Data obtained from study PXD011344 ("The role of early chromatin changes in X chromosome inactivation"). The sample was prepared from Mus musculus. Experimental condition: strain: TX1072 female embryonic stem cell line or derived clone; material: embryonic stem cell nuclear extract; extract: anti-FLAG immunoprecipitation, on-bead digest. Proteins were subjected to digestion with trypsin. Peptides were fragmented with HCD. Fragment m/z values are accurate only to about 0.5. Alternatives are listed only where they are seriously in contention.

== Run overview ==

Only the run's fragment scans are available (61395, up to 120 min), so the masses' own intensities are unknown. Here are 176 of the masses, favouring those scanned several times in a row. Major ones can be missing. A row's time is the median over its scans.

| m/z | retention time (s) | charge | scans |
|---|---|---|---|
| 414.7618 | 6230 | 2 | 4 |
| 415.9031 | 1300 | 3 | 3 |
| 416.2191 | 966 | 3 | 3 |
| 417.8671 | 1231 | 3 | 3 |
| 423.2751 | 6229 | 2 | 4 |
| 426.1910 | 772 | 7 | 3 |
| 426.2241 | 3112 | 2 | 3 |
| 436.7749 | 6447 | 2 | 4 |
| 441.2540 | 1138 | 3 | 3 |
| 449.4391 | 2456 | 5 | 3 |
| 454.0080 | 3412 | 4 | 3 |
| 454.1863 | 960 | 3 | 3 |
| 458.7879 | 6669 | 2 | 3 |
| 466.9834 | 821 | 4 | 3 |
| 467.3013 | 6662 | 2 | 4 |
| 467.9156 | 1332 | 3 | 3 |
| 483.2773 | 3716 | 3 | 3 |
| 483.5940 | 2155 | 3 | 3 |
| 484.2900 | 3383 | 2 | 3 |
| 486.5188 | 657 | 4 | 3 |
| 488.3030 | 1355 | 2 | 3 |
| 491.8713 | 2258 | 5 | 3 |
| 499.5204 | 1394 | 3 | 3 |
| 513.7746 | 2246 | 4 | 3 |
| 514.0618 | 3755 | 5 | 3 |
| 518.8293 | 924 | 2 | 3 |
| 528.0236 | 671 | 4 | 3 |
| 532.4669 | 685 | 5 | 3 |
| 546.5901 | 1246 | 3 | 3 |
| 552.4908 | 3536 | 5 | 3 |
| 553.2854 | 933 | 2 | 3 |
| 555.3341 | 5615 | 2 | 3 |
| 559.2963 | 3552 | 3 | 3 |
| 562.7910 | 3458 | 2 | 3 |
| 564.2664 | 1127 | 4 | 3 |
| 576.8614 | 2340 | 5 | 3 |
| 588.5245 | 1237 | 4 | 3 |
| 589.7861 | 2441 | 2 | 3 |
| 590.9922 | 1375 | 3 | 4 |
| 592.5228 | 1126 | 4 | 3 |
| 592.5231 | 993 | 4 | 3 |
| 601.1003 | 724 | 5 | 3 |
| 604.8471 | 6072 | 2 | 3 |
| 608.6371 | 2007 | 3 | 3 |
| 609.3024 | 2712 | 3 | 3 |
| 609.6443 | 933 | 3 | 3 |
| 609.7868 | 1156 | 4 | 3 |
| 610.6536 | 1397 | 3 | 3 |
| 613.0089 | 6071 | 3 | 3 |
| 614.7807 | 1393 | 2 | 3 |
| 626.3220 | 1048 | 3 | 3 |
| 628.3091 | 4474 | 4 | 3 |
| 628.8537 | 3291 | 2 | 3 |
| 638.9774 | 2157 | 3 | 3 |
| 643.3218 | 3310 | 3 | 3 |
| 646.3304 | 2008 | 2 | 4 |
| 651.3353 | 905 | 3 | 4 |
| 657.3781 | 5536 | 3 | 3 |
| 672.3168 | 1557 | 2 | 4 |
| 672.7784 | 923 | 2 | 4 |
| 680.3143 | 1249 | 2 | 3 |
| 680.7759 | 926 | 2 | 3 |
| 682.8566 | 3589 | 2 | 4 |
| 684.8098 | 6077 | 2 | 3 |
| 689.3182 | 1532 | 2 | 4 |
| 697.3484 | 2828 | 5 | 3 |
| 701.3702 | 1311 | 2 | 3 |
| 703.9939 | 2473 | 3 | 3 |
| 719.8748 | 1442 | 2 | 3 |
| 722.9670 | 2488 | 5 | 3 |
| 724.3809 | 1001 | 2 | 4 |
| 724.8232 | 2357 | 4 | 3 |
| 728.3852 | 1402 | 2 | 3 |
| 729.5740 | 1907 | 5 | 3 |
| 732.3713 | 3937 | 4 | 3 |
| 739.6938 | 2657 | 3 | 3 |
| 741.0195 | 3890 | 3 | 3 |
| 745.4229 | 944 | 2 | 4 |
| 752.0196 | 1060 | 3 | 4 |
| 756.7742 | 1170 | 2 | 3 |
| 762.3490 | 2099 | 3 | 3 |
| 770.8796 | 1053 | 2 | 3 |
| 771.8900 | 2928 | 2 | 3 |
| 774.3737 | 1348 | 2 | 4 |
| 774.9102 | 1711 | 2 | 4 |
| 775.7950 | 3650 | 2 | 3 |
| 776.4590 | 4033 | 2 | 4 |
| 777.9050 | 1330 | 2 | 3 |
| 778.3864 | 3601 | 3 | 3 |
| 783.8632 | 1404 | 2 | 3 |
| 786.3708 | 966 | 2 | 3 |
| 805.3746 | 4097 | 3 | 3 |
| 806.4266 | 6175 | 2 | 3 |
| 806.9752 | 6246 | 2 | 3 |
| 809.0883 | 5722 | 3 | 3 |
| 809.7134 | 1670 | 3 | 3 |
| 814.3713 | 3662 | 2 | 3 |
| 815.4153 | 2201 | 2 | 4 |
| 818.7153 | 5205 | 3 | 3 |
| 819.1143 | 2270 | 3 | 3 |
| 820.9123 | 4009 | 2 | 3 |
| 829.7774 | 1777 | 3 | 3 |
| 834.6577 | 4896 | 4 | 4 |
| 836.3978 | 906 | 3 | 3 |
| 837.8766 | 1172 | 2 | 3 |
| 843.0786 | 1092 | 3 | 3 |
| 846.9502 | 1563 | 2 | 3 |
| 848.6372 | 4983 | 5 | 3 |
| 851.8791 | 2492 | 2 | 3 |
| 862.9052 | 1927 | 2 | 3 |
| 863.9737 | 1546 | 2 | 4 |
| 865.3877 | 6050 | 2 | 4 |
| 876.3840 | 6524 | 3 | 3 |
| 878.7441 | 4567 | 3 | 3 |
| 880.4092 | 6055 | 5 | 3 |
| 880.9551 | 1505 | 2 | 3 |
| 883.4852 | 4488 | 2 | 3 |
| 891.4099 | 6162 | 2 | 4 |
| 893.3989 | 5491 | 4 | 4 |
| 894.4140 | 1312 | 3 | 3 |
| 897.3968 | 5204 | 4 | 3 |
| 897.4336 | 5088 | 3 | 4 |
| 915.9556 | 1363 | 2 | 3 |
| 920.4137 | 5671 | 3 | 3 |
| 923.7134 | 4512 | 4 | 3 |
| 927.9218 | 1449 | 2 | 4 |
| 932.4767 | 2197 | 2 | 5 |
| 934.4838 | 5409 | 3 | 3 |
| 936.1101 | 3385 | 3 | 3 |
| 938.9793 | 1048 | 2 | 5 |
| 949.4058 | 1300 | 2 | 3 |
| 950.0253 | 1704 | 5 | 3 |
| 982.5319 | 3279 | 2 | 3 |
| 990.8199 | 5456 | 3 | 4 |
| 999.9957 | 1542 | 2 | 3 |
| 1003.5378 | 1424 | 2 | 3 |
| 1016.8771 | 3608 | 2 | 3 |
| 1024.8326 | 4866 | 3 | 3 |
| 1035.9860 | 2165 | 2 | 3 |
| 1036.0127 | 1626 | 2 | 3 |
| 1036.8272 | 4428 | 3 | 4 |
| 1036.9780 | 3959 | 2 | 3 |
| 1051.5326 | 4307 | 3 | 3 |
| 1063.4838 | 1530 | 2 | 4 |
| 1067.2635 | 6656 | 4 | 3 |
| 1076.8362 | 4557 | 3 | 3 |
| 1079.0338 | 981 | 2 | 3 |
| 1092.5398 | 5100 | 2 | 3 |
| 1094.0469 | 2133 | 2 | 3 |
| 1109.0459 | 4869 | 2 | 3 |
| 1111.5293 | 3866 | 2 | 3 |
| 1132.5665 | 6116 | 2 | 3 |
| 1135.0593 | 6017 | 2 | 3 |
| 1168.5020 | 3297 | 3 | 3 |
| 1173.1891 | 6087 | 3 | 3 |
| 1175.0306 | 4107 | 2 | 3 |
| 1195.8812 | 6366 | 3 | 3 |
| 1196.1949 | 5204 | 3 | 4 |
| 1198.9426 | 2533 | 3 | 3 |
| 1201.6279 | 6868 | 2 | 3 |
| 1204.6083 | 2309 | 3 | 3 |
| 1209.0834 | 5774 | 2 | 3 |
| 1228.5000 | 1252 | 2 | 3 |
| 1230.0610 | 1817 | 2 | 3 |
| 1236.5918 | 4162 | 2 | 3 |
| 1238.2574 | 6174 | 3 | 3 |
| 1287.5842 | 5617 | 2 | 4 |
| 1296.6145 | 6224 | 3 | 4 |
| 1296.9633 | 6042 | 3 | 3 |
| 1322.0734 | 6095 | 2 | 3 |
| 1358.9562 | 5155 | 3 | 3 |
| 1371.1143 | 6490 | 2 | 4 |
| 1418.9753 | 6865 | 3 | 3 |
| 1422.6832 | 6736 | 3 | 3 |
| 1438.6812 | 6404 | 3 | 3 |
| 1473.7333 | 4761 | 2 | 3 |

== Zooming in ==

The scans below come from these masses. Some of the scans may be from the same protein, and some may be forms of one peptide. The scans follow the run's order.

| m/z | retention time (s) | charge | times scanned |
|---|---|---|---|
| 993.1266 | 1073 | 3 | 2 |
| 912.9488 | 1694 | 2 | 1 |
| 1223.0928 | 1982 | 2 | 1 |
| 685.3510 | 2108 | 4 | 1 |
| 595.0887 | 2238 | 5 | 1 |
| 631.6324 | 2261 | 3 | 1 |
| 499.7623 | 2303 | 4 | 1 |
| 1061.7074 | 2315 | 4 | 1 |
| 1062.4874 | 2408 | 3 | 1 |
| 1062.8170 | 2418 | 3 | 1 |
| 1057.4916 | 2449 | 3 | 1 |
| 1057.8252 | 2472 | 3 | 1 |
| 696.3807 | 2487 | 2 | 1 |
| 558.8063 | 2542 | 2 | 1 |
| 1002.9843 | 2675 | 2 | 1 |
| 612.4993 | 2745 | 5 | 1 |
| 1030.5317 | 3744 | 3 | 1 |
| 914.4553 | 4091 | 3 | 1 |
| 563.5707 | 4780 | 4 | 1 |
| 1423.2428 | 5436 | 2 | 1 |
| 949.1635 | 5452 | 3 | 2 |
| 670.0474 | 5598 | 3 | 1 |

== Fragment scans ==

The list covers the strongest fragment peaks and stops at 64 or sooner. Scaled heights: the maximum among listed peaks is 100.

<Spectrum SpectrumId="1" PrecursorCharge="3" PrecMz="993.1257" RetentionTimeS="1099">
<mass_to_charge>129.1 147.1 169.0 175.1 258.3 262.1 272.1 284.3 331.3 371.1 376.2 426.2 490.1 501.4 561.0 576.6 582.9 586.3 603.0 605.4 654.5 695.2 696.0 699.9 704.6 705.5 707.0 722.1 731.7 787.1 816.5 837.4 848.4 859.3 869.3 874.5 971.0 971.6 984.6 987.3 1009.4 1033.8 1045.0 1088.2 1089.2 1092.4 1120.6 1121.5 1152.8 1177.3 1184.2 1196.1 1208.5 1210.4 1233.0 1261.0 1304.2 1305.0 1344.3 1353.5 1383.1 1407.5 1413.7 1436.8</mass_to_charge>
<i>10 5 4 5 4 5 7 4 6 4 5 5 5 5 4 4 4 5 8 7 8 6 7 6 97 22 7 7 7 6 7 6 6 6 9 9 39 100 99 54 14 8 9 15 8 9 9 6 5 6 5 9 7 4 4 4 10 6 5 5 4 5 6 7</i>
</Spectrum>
Proposed sequence: APCVSESQSAGAGPAN[+0.9840]AATQGKEGPYSEPSK
P(correct): 40%
Lower-ranked matches: APCVSESQSAGAGPANAATQ[+0.9840]GKEGPYSEPSK, probability 15%; APCVSESQ[+0.9840]SAGAGPANAATQGKEGPYSEPSK, probability 15%; another sequence or form, probability 30%
These differ only in where the modification sits.
Protein: PALM2-AKAP2 fusion protein (Pakap, O54931), if the peptide is right
Annotated peaks under the best match:
147.1	y1 +K
331.3	y3 +PS
704.6	y13++
1009.4	y21++
1045.0	y22++ +A
1152.8	y24++ +QS
1196.1	y25++ +S
1304.2	y27++ +SE
169.0	b2 +AP
272.1	b3 +C
371.1	b4 +V
129.1	y1-H2O
1088.2	b12 or y23++
987.3	precursor-H2O+++

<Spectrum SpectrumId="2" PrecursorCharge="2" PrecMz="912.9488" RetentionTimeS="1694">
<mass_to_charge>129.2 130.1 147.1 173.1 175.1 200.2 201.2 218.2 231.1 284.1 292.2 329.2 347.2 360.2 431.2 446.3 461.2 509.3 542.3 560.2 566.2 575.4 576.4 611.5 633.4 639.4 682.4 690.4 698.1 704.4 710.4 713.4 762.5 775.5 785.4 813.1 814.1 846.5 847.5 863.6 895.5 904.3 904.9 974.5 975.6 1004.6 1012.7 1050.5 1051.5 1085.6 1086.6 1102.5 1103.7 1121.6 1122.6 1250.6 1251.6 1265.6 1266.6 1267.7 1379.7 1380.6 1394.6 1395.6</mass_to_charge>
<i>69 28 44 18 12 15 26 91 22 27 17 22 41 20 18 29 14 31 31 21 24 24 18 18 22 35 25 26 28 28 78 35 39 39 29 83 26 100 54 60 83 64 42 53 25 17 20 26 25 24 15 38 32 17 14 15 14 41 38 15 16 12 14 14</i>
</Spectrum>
Proposed sequence: VTTEEYQKAAEEVEAK
P(correct): 99%
Protein: MICOS complex subunit Mic19 (Chchd3, Q9CRB9)
Annotated peaks:
147.1	y1 +K
218.2	y2 +A
347.2	y3 +E
446.3	y4 +V
575.4	y5 +E
704.4	y6 +E
775.5	y7 +A
846.5	y8 +A
974.5	y9 +K
1102.5	y10 +Q
1265.6	y11 +Y
633.4	y11++
1394.6	y12 +E
698.1	y12++
762.5	y13++ +E
813.1	y14++ +T
863.6	y15++ +T
201.2	b2 +VT
431.2	b4 +TE
560.2	b5 +E
1050.5	b9
1121.6	b10 +A
1250.6	b11 +E
1379.7	b12 +E
690.4	b12++
129.2	y1-H2O
200.2	y2-H2O
329.2	y3-H2O
1085.6	y10-NH3
284.1	b3-H2O
542.3	b5-H2O
173.1	a2
904.3	precursor-H2O++
904.9	precursor-NH3++
847.5	y8 isotope
975.6	y9 isotope
1086.6	y10-NH3 isotope
1103.7	y10 isotope
1122.6	b10 isotope
1251.6	b11 isotope
1266.6	y11 isotope
1380.6	b12 isotope
1395.6	y12 isotope

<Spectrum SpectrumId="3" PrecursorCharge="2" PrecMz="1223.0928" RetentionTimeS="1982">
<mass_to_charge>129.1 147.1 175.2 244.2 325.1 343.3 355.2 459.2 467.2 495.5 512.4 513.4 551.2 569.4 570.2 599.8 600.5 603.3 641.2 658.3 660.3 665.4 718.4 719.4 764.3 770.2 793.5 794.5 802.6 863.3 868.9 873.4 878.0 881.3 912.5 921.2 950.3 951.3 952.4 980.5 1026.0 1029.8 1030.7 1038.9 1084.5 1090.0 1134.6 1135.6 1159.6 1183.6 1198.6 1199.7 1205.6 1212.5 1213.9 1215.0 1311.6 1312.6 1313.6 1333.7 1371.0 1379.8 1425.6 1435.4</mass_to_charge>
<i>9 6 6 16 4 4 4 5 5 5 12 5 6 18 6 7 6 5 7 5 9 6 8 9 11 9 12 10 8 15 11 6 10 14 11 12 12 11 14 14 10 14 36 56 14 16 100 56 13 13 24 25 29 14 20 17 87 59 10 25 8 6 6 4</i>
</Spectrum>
Proposed sequence: [-17.0265]-QEEPPPGPQRPDPPASAAAGPGNPK
P(correct): 90%
Protein: Telomerase RNA component interacting RNase (Trir, Q9D735)
Annotated peaks:
147.1	y1 +K
244.2	y2 +P
512.4	y5 +PGN
569.4	y6 +G
1134.6	y13
1038.9	y22++
467.2	b4
718.4	b7 +PPG
1311.6	b12
129.1	y1-H2O
551.2	y6-H2O
764.3	y9-H2O
1213.9	precursor-H2O++
513.4	y5 isotope
570.2	y6 isotope
1135.6	y13 isotope
1312.6	b12 isotope

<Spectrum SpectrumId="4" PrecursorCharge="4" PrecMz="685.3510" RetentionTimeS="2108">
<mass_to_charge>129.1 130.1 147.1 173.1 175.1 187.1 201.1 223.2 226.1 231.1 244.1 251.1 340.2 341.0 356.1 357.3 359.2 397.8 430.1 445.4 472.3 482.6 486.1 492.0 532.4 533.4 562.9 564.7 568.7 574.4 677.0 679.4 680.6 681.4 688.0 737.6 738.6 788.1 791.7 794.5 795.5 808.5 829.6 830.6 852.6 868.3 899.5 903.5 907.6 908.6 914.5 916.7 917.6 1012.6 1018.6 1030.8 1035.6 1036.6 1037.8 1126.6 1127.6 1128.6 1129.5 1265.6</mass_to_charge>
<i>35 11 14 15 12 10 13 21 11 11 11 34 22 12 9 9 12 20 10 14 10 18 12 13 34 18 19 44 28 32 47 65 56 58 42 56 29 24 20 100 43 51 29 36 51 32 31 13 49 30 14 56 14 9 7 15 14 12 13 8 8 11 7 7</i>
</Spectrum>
Proposed sequence: HLDGIEHTKEDVVTEQIDFSAARK
P(correct): 99%
Protein: PALM2-AKAP2 fusion protein (Pakap, O54931)
Annotated peaks:
147.1	y1 +K
445.4	y4 +AAR
532.4	y5 +S
679.4	y6 +F
340.2	y6++
794.5	y7 +D
397.8	y7++
907.6	y8 +I
1035.6	y9 +Q
1265.6	y11 +TE
1037.8	y18++
251.1	b2 +HL
903.5	b8
688.0	b12++
737.6	b13++ +V
492.0	b13+++
788.1	b14++ +T
852.6	b15++ +E
568.7	b15+++
916.7	b16++ +Q
1030.8	b18++ +ID
129.1	y1-H2O
1018.6	y9-NH3
223.2	a2 or y4++
795.5	y7 isotope
908.6	y8 isotope
1036.6	y9 isotope

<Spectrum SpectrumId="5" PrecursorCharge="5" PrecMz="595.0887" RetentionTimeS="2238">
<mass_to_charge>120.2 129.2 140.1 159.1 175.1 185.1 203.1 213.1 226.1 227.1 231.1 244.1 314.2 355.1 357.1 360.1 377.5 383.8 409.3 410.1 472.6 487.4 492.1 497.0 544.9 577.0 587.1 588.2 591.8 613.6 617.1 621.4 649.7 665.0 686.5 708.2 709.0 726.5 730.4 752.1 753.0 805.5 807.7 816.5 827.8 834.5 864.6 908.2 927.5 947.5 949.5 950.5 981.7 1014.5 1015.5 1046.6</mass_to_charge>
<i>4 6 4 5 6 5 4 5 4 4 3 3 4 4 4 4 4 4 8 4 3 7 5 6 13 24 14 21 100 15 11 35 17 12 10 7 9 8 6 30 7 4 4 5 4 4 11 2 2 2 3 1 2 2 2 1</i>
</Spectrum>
Proposed sequence: ETFLHRPEFSPQSSCHDELLRGTER
P(correct): 99%
Protein: Zinc finger protein 318 (Znf318, Q99PP2)
Annotated peaks:
175.1	y1 +R
487.4	y8++
544.9	y9++ +D
613.6	y10++ +H
665.0	y11++ +C
752.1	y13++ +SS
864.6	y15++ +PQ
908.2	y16++ +S
981.7	y17++ +F
231.1	b2 +ET
213.1	b2-H2O
360.1	b3-H2O
726.5	b12-H2O++
577.0	y15+++ or b15-H2O+++
591.8	precursor-H2O^5
120.2	immonium F

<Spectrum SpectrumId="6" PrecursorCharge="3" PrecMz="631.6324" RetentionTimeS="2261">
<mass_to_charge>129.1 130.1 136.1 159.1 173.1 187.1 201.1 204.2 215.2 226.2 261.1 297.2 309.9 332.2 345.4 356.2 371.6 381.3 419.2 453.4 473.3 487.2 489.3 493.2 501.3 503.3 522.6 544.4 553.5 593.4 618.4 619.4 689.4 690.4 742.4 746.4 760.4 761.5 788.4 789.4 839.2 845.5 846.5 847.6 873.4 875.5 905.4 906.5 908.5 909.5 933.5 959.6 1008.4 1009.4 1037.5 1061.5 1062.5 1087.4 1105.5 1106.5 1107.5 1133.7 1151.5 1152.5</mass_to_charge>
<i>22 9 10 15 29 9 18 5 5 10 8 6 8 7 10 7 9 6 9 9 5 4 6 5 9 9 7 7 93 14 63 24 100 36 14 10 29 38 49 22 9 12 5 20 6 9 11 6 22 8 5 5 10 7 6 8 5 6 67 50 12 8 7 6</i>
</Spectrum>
Proposed sequence: RAGAFDAVPCYHWSAGGK
P(correct): 99%
Protein: Monofunctional C1-tetrahydrofolate synthase, mitochondrial (Mthfd1l, Q3V3R1)
Annotated peaks:
204.2	y2 +GK
261.1	y3 +G
332.2	y4 +A
419.2	y5 +S
742.4	y7 +HW
905.4	y8 +Y
453.4	y8++
1008.4	y9 +C
1105.5	y10 +P
553.5	y10++
356.2	b4
503.3	b5 +F
618.4	b6 +D
309.9	b6++
689.4	b7 +A
345.4	b7++
788.4	b8 +V
1151.5	b11 +PCY
845.5	b16++
187.1	y2-NH3
544.4	y10-H2O++
129.1	a1 or y1-H2O
760.4	a8 or y14-H2O++
136.1	immonium Y
159.1	immonium W
619.4	b6 isotope
690.4	b7 isotope
789.4	b8 isotope
906.5	y8 isotope
1009.4	y9 isotope
1106.5	y10 isotope
1152.5	b11 isotope

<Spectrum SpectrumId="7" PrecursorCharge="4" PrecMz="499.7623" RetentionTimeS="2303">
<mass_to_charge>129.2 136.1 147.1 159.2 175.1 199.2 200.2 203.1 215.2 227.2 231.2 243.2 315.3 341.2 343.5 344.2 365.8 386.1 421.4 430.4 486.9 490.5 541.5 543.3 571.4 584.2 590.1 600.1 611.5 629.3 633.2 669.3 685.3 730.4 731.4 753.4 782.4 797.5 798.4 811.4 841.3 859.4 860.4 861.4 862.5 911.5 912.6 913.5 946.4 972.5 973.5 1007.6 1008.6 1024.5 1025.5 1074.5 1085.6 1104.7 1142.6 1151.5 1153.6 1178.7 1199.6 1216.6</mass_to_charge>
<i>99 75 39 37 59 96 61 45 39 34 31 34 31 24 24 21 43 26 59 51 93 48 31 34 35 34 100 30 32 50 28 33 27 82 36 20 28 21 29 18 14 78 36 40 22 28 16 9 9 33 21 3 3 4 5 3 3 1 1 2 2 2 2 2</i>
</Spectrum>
Proposed sequence: LIKGEAGQNLLETMAHDR
P(correct): 99%
Protein: E3 SUMO-protein ligase RanBP2 (Ranbp2, Q9ERU9)
Annotated peaks:
175.1	y1 +R
629.3	y5
315.3	y5++
730.4	y6 +T
365.8	y6++
859.4	y7 +E
430.4	y7++
972.5	y8 +L
486.9	y8++
1085.6	y9 +L
543.3	y9++
1199.6	y10 +N
600.1	y10++
227.2	b2 +LI
669.3	b7
797.5	b8 +Q
1024.5	b10 +NL
841.3	y7-H2O
1007.6	b10-NH3
199.2	a2
911.5	b9 or b17++
731.4	y6 isotope
860.4	y7 isotope
973.5	y8 isotope

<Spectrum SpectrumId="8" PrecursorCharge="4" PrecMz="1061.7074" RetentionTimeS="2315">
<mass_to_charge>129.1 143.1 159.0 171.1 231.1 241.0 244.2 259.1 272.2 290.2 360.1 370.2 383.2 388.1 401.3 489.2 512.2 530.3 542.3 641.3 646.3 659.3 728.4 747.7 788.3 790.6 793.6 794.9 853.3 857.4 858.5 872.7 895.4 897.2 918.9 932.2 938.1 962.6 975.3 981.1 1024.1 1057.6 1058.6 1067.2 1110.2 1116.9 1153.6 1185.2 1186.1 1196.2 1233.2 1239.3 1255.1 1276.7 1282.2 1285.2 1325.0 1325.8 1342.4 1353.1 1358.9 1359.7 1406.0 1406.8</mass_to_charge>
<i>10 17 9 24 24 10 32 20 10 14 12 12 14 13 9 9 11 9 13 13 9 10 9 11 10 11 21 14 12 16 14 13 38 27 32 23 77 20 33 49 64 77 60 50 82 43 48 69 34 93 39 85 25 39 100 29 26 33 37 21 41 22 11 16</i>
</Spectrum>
Proposed sequence: VATEEEEEEEEEGANSIEDSNSNHGNRNTWEGEIGQPK
P(correct): 99%
Protein: Zinc finger protein 318 (Znf318, Q99PP2)
Annotated peaks:
244.2	y2 +PK
542.3	y5 +IGQ
728.4	y7 +GE
857.4	y8 +E
793.6	y14++
962.6	y17++ +SNH
747.7	y20+++ +DSN
1185.2	y21++ +E
790.6	y21+++
1285.2	y23++ +SI
1342.4	y24++ +N
895.4	y24+++
1406.0	y26++ +GA
938.1	y26+++
981.1	y27+++ +E
1024.1	y28+++ +E
1067.2	y29+++ +E
1110.2	y30+++ +E
1196.2	y32+++ +EE
1239.3	y33+++ +E
1282.2	y34+++ +E
1325.0	y35+++ +E
171.1	b2 +VA
272.2	b3 +T
401.3	b4 +E
530.3	b5 +E
659.3	b6 +E
788.3	b7 +E
129.1	y1-H2O
383.2	b4-H2O
512.2	b5-H2O
641.3	b6-H2O
143.1	a2
918.9	y25+++ or y16++
1358.9	b25++ or y36+++
159.0	immonium W

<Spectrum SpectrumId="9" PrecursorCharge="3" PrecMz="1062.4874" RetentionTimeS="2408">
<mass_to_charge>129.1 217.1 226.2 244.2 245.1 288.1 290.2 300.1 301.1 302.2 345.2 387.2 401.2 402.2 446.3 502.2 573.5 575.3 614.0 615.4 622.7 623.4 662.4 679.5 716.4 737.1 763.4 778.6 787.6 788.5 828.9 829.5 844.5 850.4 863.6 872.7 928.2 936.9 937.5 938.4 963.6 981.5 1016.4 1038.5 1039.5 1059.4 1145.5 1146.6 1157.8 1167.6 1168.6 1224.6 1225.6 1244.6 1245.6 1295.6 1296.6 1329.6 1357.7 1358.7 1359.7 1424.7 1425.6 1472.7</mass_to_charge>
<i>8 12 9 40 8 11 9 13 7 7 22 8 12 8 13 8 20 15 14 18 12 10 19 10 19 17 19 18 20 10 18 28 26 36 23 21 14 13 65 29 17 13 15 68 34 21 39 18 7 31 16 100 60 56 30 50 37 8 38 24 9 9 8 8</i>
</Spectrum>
Proposed sequence: ERTDLTQGDEVIDTTSEAGETSSTSETTPK
P(correct): 99%
Protein: E3 SUMO-protein ligase RanBP2 (Ranbp2, Q9ERU9)
Annotated peaks:
244.2	y2 +PK
345.2	y3 +T
446.3	y4 +T
575.3	y5 +E
288.1	y5++
662.4	y6 +S
763.4	y7 +T
850.4	y8 +S
937.5	y9 +S
1038.5	y10 +T
1167.6	y11 +E
1224.6	y12 +G
1295.6	y13 +A
1424.7	y14 +E
387.2	b3 +ERT
502.2	b4 +D
615.4	b5 +L
716.4	b6 +T
844.5	b7 +Q
1016.4	b9 +GD
1145.5	b10 +E
573.5	b10++
1244.6	b11 +V
622.7	b11++
1357.7	b12 +I
679.5	b12++
1472.7	b13 +D
737.1	b13++
787.6	b14++ +T
981.5	b18++
129.1	y1-H2O
226.2	y2-H2O
828.9	b15-H2O++
1329.6	a12
938.4	y9 isotope
1039.5	y10 isotope
1146.6	b10 isotope
1225.6	y12 isotope
1245.6	b11 isotope
1296.6	y13 isotope
1358.7	b12 isotope
1425.6	y14 isotope

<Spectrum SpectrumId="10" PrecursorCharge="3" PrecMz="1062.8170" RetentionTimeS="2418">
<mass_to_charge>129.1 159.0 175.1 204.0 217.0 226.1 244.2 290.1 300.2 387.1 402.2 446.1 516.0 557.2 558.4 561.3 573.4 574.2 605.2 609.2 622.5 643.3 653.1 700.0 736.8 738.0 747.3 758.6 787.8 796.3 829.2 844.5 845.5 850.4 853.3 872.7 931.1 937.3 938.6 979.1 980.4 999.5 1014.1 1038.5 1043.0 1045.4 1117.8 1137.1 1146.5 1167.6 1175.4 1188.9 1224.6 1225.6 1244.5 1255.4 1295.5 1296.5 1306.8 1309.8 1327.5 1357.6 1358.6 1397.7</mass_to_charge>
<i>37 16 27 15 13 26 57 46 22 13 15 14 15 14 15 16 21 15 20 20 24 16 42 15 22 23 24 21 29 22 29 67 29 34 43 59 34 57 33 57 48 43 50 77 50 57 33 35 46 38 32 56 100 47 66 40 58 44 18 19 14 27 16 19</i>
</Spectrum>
Proposed sequence: ERTDLTQGDEVIDTTSEAGETSSTSETTPK at M+1
P(correct): 55%
Lower-ranked matches: ERTDLTQ[+0.9840]GDEVIDTTSEAGETSSTSETTPK, probability 25%; another sequence or form, probability 20%
The 1 Da shift has two readings: isotope or deamidation.
Protein: E3 SUMO-protein ligase RanBP2 (Ranbp2, Q9ERU9), if the peptide is right
Annotated peaks under the best match:
244.2	y2 +PK
446.1	y4 +TT
850.4	y8
937.3	y9 +S
1038.5	y10 +T
1167.6	y11 +E
1224.6	y12 +G
1295.5	y13 +A
387.1	b3 +ERT
844.5	b7
573.4	b10++ +GDE
1244.5	b11 +V
1357.6	b12 +I
736.8	b13++ +D
129.1	y1-H2O
226.1	y2-H2O
557.2	y5-H2O
747.3	y15-H2O++
845.5	b7 isotope
1225.6	y12 isotope
1296.5	y13 isotope
1358.6	b12 isotope

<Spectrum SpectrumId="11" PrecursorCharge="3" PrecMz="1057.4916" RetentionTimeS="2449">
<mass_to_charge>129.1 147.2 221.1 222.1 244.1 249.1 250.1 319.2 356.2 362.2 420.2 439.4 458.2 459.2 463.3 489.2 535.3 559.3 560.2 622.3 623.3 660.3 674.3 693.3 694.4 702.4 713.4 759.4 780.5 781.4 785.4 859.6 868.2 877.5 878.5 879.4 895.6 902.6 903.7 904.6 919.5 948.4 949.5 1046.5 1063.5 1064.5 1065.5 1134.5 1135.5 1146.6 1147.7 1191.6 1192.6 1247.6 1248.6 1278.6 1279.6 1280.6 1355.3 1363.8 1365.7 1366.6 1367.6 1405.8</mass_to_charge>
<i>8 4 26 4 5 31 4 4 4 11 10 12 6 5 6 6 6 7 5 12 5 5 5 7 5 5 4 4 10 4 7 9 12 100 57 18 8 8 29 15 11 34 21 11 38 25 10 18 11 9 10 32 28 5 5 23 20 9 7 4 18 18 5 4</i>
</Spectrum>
Proposed sequence: TFLTNDQVKVTDEENASSGADAPSASDTTAK
P(correct): 99%
Protein: E3 SUMO-protein ligase RanBP2 (Ranbp2, Q9ERU9)
Annotated peaks:
147.2	y1 +K
319.2	y3 +TA
420.2	y4 +T
535.3	y5 +D
622.3	y6 +S
693.3	y7 +A
780.5	y8 +S
877.5	y9 +P
439.4	y9++
948.4	y10 +A
1063.5	y11 +D
1134.5	y12 +A
1191.6	y13 +G
1278.6	y14 +S
1365.7	y15 +S
249.1	b2 +TF
362.2	b3 +L
463.3	b4 +T
919.5	b8
1146.6	b10 +KV
1247.6	b11 +T
868.2	b15++
1147.7	b22++
129.1	y1-H2O
1046.5	y11-NH3
559.3	b5-H2O
221.1	a2
903.7	b16++ or y27+++
623.3	y6 isotope
781.4	y8 isotope
878.5	y9 isotope
949.5	y10 isotope
1064.5	y11 isotope
1135.5	y12 isotope
1192.6	y13 isotope
1248.6	b11 isotope
1279.6	y14 isotope
1366.6	y15 isotope

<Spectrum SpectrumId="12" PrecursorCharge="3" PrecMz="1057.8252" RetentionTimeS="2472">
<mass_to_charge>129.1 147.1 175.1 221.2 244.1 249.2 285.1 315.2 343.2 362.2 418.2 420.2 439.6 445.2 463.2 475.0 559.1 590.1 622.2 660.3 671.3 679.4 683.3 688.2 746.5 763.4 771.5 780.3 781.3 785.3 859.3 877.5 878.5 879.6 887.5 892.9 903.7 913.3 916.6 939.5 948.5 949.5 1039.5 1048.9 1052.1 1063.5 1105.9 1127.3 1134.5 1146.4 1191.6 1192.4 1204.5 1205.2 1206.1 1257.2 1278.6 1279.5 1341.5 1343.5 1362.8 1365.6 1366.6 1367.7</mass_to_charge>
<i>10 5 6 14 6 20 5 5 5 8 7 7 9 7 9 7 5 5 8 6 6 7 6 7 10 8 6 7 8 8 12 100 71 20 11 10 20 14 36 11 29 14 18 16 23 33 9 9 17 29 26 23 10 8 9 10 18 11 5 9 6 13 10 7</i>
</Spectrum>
Proposed sequence: TFLTNDQVKVTDEENASSGADAPSASDTTAK at M+1
P(correct): 85%
Lower-ranked matches: another sequence or form, probability 15%
Protein: E3 SUMO-protein ligase RanBP2 (Ranbp2, Q9ERU9)
Annotated peaks:
147.1	y1 +K
420.2	y4 +TTA
622.2	y6 +SD
780.3	y8 +SA
877.5	y9 +P
948.5	y10 +A
475.0	y10++
1063.5	y11 +D
1134.5	y12 +A
1191.6	y13 +G
1278.6	y14 +S
1365.6	y15 +S
683.3	y15++
249.2	b2 +TF
362.2	b3 +L
463.2	b4 +T
1362.8	b12
746.5	b13++ +E
129.1	y1-H2O
763.4	y8-NH3
445.2	b4-H2O
221.2	a2
903.7	b16++ or y27+++
878.5	y9 isotope
949.5	y10 isotope
1192.4	y13 isotope
1279.5	y14 isotope
1366.6	y15 isotope

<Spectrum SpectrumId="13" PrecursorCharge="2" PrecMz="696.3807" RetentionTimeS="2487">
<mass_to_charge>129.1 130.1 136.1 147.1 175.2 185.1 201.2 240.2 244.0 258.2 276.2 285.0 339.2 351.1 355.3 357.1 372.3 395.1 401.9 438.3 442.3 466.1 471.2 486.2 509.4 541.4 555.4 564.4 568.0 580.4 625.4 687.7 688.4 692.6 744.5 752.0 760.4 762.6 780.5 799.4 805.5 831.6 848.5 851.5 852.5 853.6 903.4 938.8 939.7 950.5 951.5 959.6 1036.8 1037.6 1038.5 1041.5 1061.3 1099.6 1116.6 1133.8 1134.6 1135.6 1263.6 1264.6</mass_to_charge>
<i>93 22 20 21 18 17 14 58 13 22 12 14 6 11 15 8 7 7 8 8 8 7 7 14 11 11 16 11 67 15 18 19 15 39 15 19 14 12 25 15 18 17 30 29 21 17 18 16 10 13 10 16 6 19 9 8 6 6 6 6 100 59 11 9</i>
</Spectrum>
Proposed sequence: KEPSVASIAASFGK
P(correct): 99%
Protein: Zinc finger protein 318 (Znf318, Q99PP2)
Annotated peaks:
147.1	y1 +K
351.1	y3 +FG
438.3	y4 +S
509.4	y5 +A
580.4	y6 +A
780.5	y8 +SI
851.5	y9 +A
950.5	y10 +V
1037.6	y11 +S
1134.6	y12 +P
568.0	y12++
1263.6	y13 +E
258.2	b2 +KE
355.3	b3 +P
442.3	b4 +S
541.4	b5 +V
1041.5	b11
129.1	y1-H2O
1116.6	y12-H2O
240.2	b2-H2O
687.7	precursor-H2O++
951.5	y10 isotope
1038.5	y11 isotope
1135.6	y12 isotope
1264.6	y13 isotope

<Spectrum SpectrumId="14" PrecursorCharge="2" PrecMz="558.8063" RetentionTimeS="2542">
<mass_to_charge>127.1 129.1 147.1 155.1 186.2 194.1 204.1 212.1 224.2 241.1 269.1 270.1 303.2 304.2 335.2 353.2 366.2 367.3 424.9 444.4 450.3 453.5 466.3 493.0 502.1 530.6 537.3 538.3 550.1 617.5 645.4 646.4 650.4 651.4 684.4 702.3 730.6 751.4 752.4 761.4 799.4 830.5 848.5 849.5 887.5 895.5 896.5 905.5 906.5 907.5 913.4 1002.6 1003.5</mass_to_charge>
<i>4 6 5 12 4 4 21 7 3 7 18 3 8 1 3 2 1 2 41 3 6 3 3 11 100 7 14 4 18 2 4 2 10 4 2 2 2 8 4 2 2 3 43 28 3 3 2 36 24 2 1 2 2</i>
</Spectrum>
Proposed sequence: GGPGPTLSFVGK
P(correct): 99%
Protein: Telomerase RNA component interacting RNase (Trir, Q9D735)
Annotated peaks:
147.1	y1 +K
204.1	y2 +G
303.2	y3 +V
450.3	y4 +F
537.3	y5 +S
650.4	y6 +L
751.4	y7 +T
848.5	y8 +P
424.9	y8++
905.5	y9 +G
453.5	y9++
1002.6	y10 +P
502.1	y10++
212.1	b3 +GGP
269.1	b4 +G
366.2	b5 +P
913.4	b10
129.1	y1-H2O
186.2	y2-H2O
830.5	y8-H2O
887.5	y9-H2O
493.0	y10-H2O++
194.1	b3-H2O
895.5	b10-H2O
241.1	a4
550.1	precursor-H2O++
538.3	y5 isotope
651.4	y6 isotope
752.4	y7 isotope
849.5	y8 isotope
896.5	b10-H2O isotope
906.5	y9 isotope
1003.5	y10 isotope

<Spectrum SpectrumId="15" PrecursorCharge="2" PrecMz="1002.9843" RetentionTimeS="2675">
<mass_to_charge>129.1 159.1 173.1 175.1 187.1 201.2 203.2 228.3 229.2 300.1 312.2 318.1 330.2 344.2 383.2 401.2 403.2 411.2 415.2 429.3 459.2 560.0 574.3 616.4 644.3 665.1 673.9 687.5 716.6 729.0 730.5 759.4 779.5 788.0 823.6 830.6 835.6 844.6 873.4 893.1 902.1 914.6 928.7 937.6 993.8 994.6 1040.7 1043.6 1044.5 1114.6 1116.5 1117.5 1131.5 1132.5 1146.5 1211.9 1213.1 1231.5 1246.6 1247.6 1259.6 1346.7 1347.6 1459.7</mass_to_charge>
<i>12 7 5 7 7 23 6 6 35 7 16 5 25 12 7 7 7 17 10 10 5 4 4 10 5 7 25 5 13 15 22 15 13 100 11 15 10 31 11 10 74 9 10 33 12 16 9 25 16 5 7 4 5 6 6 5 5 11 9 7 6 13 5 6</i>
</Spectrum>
Proposed sequence: VETVKSDNKDDDIDIDAI
P(correct): 99%
Protein: Eukaryotic translation initiation factor 5 (Eif5, P59325)
Annotated peaks:
203.2	y2 +AI
318.1	y3 +D
1132.5	y10
1246.6	y11 +N
229.2	b2 +VE
330.2	b3 +T
429.3	b4 +V
644.3	b6 +KS
759.4	b7 +D
873.4	b8 +N
1116.5	b10 +KD
1231.5	b11 +D
1346.7	b12 +D
673.9	b12++
1459.7	b13 +I
730.5	b13++
788.0	b14++ +D
844.6	b15++ +I
902.1	b16++ +D
937.6	b17++ +A
300.1	y3-H2O
1114.6	y10-H2O
312.2	b3-H2O
411.2	b4-H2O
201.2	a2
401.2	a4
616.4	a6
993.8	precursor-H2O++
1117.5	b10 isotope
1247.6	y11 isotope
1347.6	b12 isotope

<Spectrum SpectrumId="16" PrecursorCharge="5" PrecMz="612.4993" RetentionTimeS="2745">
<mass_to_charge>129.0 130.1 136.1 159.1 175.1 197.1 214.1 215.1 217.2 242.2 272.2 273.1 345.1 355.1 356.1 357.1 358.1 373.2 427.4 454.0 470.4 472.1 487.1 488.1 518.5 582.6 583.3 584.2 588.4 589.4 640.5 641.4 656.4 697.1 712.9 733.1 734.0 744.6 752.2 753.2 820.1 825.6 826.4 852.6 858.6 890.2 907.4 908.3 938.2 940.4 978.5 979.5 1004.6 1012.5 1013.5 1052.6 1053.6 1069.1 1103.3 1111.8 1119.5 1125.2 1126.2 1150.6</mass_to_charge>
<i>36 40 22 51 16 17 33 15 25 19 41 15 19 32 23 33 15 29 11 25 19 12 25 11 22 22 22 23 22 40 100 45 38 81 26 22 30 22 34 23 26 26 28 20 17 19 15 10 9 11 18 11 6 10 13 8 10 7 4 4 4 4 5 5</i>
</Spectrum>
Proposed sequence: WWNPPQEKTIEEQLDEEHLESHRK
P(correct): 99%
Protein: PALM2-AKAP2 fusion protein (Pakap, O54931)
Annotated peaks:
656.4	y5
454.0	y7++ +HL
518.5	y8++ +E
640.5	y10++ +DE
697.1	y11++ +L
373.2	b2 +WW
487.1	b3 +N
584.2	b4 +P
1012.5	b16++
129.0	y1-H2O
355.1	b2-H2O
1150.6	b9-NH3
345.1	a2
159.1	immonium W
488.1	b3 isotope

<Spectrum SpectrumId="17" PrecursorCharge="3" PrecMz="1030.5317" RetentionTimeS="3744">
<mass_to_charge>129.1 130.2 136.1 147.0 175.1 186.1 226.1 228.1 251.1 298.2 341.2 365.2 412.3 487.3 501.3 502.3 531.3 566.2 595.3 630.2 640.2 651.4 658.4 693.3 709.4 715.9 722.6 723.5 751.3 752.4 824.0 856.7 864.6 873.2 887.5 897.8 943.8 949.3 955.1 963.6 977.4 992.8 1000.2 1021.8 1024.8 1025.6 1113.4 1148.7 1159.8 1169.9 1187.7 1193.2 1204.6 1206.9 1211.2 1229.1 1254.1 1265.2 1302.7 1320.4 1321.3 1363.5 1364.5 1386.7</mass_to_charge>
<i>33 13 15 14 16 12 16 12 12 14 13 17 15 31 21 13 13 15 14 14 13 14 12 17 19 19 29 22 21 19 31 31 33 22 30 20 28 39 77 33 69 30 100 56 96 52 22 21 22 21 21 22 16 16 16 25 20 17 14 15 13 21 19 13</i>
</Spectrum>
Proposed sequence: INHSNNAIVKPPEMTPQAAAKELEEVMK
P(correct): 90%
Protein: Splicing regulatory glutamine/lysine-rich protein 1 (Srek1, Q8BZX4)
Annotated peaks:
147.0	y1 +K
722.6	y13++
1000.2	y18++
1113.4	y20++ +VK
1169.9	y21++ +I
1363.5	y25++
955.1	y26+++ +H
228.1	b2 +IN
365.2	b3 +H
566.2	b5 +SN
751.3	b7 +NA
864.6	b8 +I
963.6	b9 +V
824.0	b15++
129.1	y1-H2O
1386.7	a13
1024.8	precursor-H2O+++

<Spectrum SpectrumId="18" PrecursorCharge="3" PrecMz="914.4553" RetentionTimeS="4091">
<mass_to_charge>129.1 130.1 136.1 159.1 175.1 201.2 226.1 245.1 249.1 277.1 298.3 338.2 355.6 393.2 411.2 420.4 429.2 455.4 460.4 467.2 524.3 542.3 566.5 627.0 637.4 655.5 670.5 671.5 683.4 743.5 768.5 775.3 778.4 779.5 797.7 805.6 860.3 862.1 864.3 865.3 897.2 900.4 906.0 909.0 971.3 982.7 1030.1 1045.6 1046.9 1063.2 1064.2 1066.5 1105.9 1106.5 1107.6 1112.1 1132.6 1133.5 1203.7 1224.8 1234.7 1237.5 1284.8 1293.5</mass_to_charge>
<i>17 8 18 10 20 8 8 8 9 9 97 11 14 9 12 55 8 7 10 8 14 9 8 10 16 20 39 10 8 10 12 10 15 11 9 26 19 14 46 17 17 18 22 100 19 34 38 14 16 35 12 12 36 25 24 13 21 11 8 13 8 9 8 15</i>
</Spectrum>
Proposed sequence: YISREEGPLSPFLGQLDEDYRTR
P(correct): 99%
Protein: Zinc finger protein 318 (Znf318, Q99PP2)
Annotated peaks:
175.1	y1 +R
298.3	y4++ +YRT
420.4	y6++ +ED
627.0	y10++
683.4	y11++ +L
805.6	y13++ +PF
566.5	y14+++ +S
982.7	y17++ +GPL
655.5	y17+++
860.3	y22+++
277.1	b2 +YI
778.4	b6
467.2	b8++ +GP
1045.6	b9 +L
1132.6	b10 +S
249.1	a2
136.1	immonium Y
1133.5	b10 isotope

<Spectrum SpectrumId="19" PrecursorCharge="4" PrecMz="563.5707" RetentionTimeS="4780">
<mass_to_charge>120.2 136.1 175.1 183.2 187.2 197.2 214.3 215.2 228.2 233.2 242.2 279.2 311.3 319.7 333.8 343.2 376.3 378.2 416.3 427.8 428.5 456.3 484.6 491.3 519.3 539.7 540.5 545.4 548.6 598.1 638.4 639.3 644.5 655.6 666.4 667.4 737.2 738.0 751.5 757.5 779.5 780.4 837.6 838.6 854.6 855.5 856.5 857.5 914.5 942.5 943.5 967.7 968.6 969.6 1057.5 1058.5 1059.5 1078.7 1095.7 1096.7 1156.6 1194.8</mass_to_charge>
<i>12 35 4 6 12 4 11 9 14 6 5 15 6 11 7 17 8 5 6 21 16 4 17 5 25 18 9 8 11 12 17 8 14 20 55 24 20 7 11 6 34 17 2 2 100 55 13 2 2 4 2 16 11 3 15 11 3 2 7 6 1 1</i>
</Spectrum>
Proposed sequence: SRFQFLYDVQLPIVEKIR
P(correct): 99%
Protein: Monofunctional C1-tetrahydrofolate synthase, mitochondrial (Mthfd1l, Q3V3R1)
Annotated peaks:
175.1	y1 +R
416.3	y3 +KI
545.4	y4 +E
644.5	y5 +V
757.5	y6 +I
854.6	y7 +P
427.8	y7++
967.7	y8 +L
484.6	y8++
1095.7	y9 +Q
548.6	y9++
1194.8	y10 +V
598.1	y10++
737.2	y12++ +YD
519.3	b4
666.4	b5 +F
333.8	b5++
779.5	b6 +L
942.5	b7 +Y
1057.5	b8 +D
1156.6	b9 +V
837.6	y7-NH3
1078.7	y9-NH3
491.3	a4
638.4	a5
751.5	a6
655.6	y11++ or b16+++
120.2	immonium F
136.1	immonium Y
667.4	b5 isotope
780.4	b6 isotope
838.6	y7-NH3 isotope
855.5	y7 isotope
943.5	b7 isotope
968.6	y8 isotope
1058.5	b8 isotope
1096.7	y9 isotope

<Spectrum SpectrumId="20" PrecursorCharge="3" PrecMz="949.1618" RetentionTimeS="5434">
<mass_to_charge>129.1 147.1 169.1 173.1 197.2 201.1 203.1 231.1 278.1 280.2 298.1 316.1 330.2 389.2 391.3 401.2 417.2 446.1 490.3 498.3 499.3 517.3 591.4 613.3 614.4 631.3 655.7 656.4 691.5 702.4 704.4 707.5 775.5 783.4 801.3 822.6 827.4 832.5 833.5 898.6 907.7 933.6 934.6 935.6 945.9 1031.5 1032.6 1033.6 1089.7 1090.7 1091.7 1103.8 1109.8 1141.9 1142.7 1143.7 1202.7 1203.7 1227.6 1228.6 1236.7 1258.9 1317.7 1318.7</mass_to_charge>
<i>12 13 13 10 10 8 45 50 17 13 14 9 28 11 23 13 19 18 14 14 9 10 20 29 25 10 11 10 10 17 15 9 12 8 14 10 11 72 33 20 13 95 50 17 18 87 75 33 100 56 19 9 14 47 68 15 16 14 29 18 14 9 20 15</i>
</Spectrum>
Proposed sequence: MVVASDKDGQPVTAEDLGVTGALTVLMK
P(correct): 99%
Protein: Monofunctional C1-tetrahydrofolate synthase, mitochondrial (Mthfd1l, Q3V3R1)
Annotated peaks:
147.1	y1 +K
278.1	y2 +M
391.3	y3 +L
490.3	y4 +V
591.4	y5 +T
704.4	y6 +L
775.5	y7 +A
832.5	y8 +G
933.6	y9 +T
1089.7	y11 +GV
1202.7	y12 +L
1317.7	y13 +D
1258.9	y25++
231.1	b2 +MV
330.2	b3 +V
401.2	b4 +A
1031.5	b10
1227.6	b12 +PV
822.6	b16++
129.1	y1-H2O
691.5	b14-H2O++
898.6	b18-H2O++
203.1	a2
907.7	b18++ or y18++
833.5	y8 isotope
934.6	y9 isotope
1090.7	y11 isotope
1203.7	y12 isotope
1228.6	b12 isotope
1318.7	y13 isotope

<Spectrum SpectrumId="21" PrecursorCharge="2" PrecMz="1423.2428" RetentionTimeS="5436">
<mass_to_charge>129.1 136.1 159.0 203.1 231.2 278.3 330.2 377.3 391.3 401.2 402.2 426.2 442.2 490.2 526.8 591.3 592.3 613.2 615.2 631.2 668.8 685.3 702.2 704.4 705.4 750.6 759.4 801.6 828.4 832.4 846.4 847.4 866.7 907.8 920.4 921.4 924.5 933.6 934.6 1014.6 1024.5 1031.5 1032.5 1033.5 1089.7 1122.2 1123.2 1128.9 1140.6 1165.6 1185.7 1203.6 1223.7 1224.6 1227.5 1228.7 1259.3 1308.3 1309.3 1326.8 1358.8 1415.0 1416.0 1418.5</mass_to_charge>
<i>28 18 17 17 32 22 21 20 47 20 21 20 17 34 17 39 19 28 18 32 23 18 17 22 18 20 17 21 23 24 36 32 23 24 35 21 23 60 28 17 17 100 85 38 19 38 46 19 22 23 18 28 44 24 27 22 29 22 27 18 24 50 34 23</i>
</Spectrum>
Same neutral mass as scan 20, at another charge and at about the same time. The peaks in common include scan 20's y2, y3, y4, y5, y6, y8, y9 and y11.
Proposed sequence: MVVASDKDGQPVTAEDLGVTGALTVLMK
P(correct): 99%
Protein: Monofunctional C1-tetrahydrofolate synthase, mitochondrial (Mthfd1l, Q3V3R1)
Annotated peaks:
278.3	y2 +MK
391.3	y3 +L
490.2	y4 +V
591.3	y5 +T
704.4	y6 +L
832.4	y8 +GA
933.6	y9 +T
1089.7	y11 +GV
759.4	y15++
1122.2	y22++
1308.3	y26++
231.2	b2 +MV
330.2	b3 +V
401.2	b4 +A
846.4	b8
1031.5	b10 +GQ
1227.5	b12 +PV
129.1	y1-H2O
1185.7	y12-NH3
828.4	b8-H2O
203.1	a2
1014.6	b10-NH3 or y10-H2O
592.3	y5 isotope
934.6	y9 isotope

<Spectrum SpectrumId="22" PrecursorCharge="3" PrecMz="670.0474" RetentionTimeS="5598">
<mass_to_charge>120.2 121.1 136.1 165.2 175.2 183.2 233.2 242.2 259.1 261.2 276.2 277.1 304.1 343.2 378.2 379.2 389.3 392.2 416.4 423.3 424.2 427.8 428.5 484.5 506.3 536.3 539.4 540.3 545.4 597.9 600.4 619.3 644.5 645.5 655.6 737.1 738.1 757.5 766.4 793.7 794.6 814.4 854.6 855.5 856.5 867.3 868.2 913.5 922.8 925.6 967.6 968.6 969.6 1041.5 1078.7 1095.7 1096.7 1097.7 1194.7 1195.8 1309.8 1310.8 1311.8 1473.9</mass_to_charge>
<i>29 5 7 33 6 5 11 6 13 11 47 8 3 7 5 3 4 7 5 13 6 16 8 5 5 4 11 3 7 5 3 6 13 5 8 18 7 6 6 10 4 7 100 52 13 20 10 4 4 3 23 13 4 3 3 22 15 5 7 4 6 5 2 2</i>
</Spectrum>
Relative to scan 19, the neutral mass is about 243.13 Da lighter. Recurring here: scan 19's y7, y7++, y8, y8++, y9, y10, y10++ and y12++. Shifted by that mass: that scan's b4 to 276.2 (b2 here), b5 to 423.3 (b3 here), b6 to 536.3 (b4 here), b8 to 814.4 (b6 here), b9 to 913.5 (b7 here).
Proposed sequence: FQFLYDVQLPIVEKIR
P(correct): 99%
Protein: Monofunctional C1-tetrahydrofolate synthase, mitochondrial (Mthfd1l, Q3V3R1)
Annotated peaks:
175.2	y1 +R
416.4	y3 +KI
545.4	y4 +E
644.5	y5 +V
757.5	y6 +I
854.6	y7 +P
427.8	y7++
967.6	y8 +L
484.5	y8++
1095.7	y9 +Q
1194.7	y10 +V
597.9	y10++
1309.8	y11 +D
655.6	y11++
737.1	y12++ +Y
793.7	y13++ +L
867.3	y14++ +F
276.2	b2 +FQ
423.3	b3 +F
536.3	b4 +L
814.4	b6 +YD
913.5	b7 +V
1041.5	b8 +Q
1078.7	y9-NH3
539.4	y9-H2O++
259.1	b2-NH3
120.2	immonium F
136.1	immonium Y
645.5	y5 isotope
855.5	y7 isotope
968.6	y8 isotope
1096.7	y9 isotope
1195.8	y10 isotope
1310.8	y11 isotope

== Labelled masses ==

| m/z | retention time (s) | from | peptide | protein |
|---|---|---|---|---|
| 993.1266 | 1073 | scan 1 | APCVSESQSAGAGPAN[+0.9840]AATQGKEGPYSEPSK (only a guess) | Pakap, if the peptide is right |
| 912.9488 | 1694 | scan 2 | VTTEEYQKAAEEVEAK | Chchd3 |
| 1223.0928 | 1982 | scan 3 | [-17.0265]-QEEPPPGPQRPDPPASAAAGPGNPK | Trir |
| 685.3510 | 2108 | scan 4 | HLDGIEHTKEDVVTEQIDFSAARK | Pakap |
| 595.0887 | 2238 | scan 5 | ETFLHRPEFSPQSSCHDELLRGTER | Znf318 |
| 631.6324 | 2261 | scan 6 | RAGAFDAVPCYHWSAGGK | Mthfd1l |
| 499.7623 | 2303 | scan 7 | LIKGEAGQNLLETMAHDR | Ranbp2 |
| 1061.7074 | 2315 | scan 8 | VATEEEEEEEEEGANSIEDSNSNHGNRNTWEGEIGQPK | Znf318 |
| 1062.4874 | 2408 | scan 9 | ERTDLTQGDEVIDTTSEAGETSSTSETTPK | Ranbp2 |
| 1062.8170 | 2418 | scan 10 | ERTDLTQGDEVIDTTSEAGETSSTSETTPK at M+1 (uncertain) | Ranbp2, if the peptide is right |
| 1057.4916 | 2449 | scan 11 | TFLTNDQVKVTDEENASSGADAPSASDTTAK | Ranbp2 |
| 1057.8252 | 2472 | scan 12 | TFLTNDQVKVTDEENASSGADAPSASDTTAK at M+1 | Ranbp2 |
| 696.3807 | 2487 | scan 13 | KEPSVASIAASFGK | Znf318 |
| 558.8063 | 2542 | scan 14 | GGPGPTLSFVGK | Trir |
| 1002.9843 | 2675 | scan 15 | VETVKSDNKDDDIDIDAI | Eif5 |
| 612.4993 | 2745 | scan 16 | WWNPPQEKTIEEQLDEEHLESHRK | Pakap |
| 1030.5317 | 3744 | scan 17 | INHSNNAIVKPPEMTPQAAAKELEEVMK | Srek1 |
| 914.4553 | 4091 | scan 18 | YISREEGPLSPFLGQLDEDYRTR | Znf318 |
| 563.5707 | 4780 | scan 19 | SRFQFLYDVQLPIVEKIR | Mthfd1l |
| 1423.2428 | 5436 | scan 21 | MVVASDKDGQPVTAEDLGVTGALTVLMK | Mthfd1l |
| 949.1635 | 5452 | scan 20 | MVVASDKDGQPVTAEDLGVTGALTVLMK | Mthfd1l |
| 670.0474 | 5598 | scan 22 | FQFLYDVQLPIVEKIR | Mthfd1l |

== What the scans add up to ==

- Scans 3 and 14: 2 peptides of Telomerase RNA component interacting RNase (Trir, Q9D735). These scans cover residues 77-101 and 104-115 of its 173 residues.
- Scans 4 and 16: 2 peptides of PALM2-AKAP2 fusion protein (Pakap, O54931). These scans cover residues 437-460 and 522-545 of its 1089 residues. Scan 1 may belong here too.
- Scans 5, 8, 13 and 18: 4 peptides of Zinc finger protein 318 (Znf318, Q99PP2). These scans cover residues 237-284, 1287-1300 and 1812-1849 of its 2237 residues.
- Scans 6, 19, 20, 21 and 22: 4 peptides of Monofunctional C1-tetrahydrofolate synthase, mitochondrial (Mthfd1l, Q3V3R1). These scans cover residues 631-658, 818-835 and 852-869 of its 977 residues.
- Scans 7, 9, 11 and 12: 3 peptides of E3 SUMO-protein ligase RanBP2 (Ranbp2, Q9ERU9). These scans cover residues 333-350, 2019-2049 and 2315-2344 of its 3053 residues. Scan 10 may belong here too.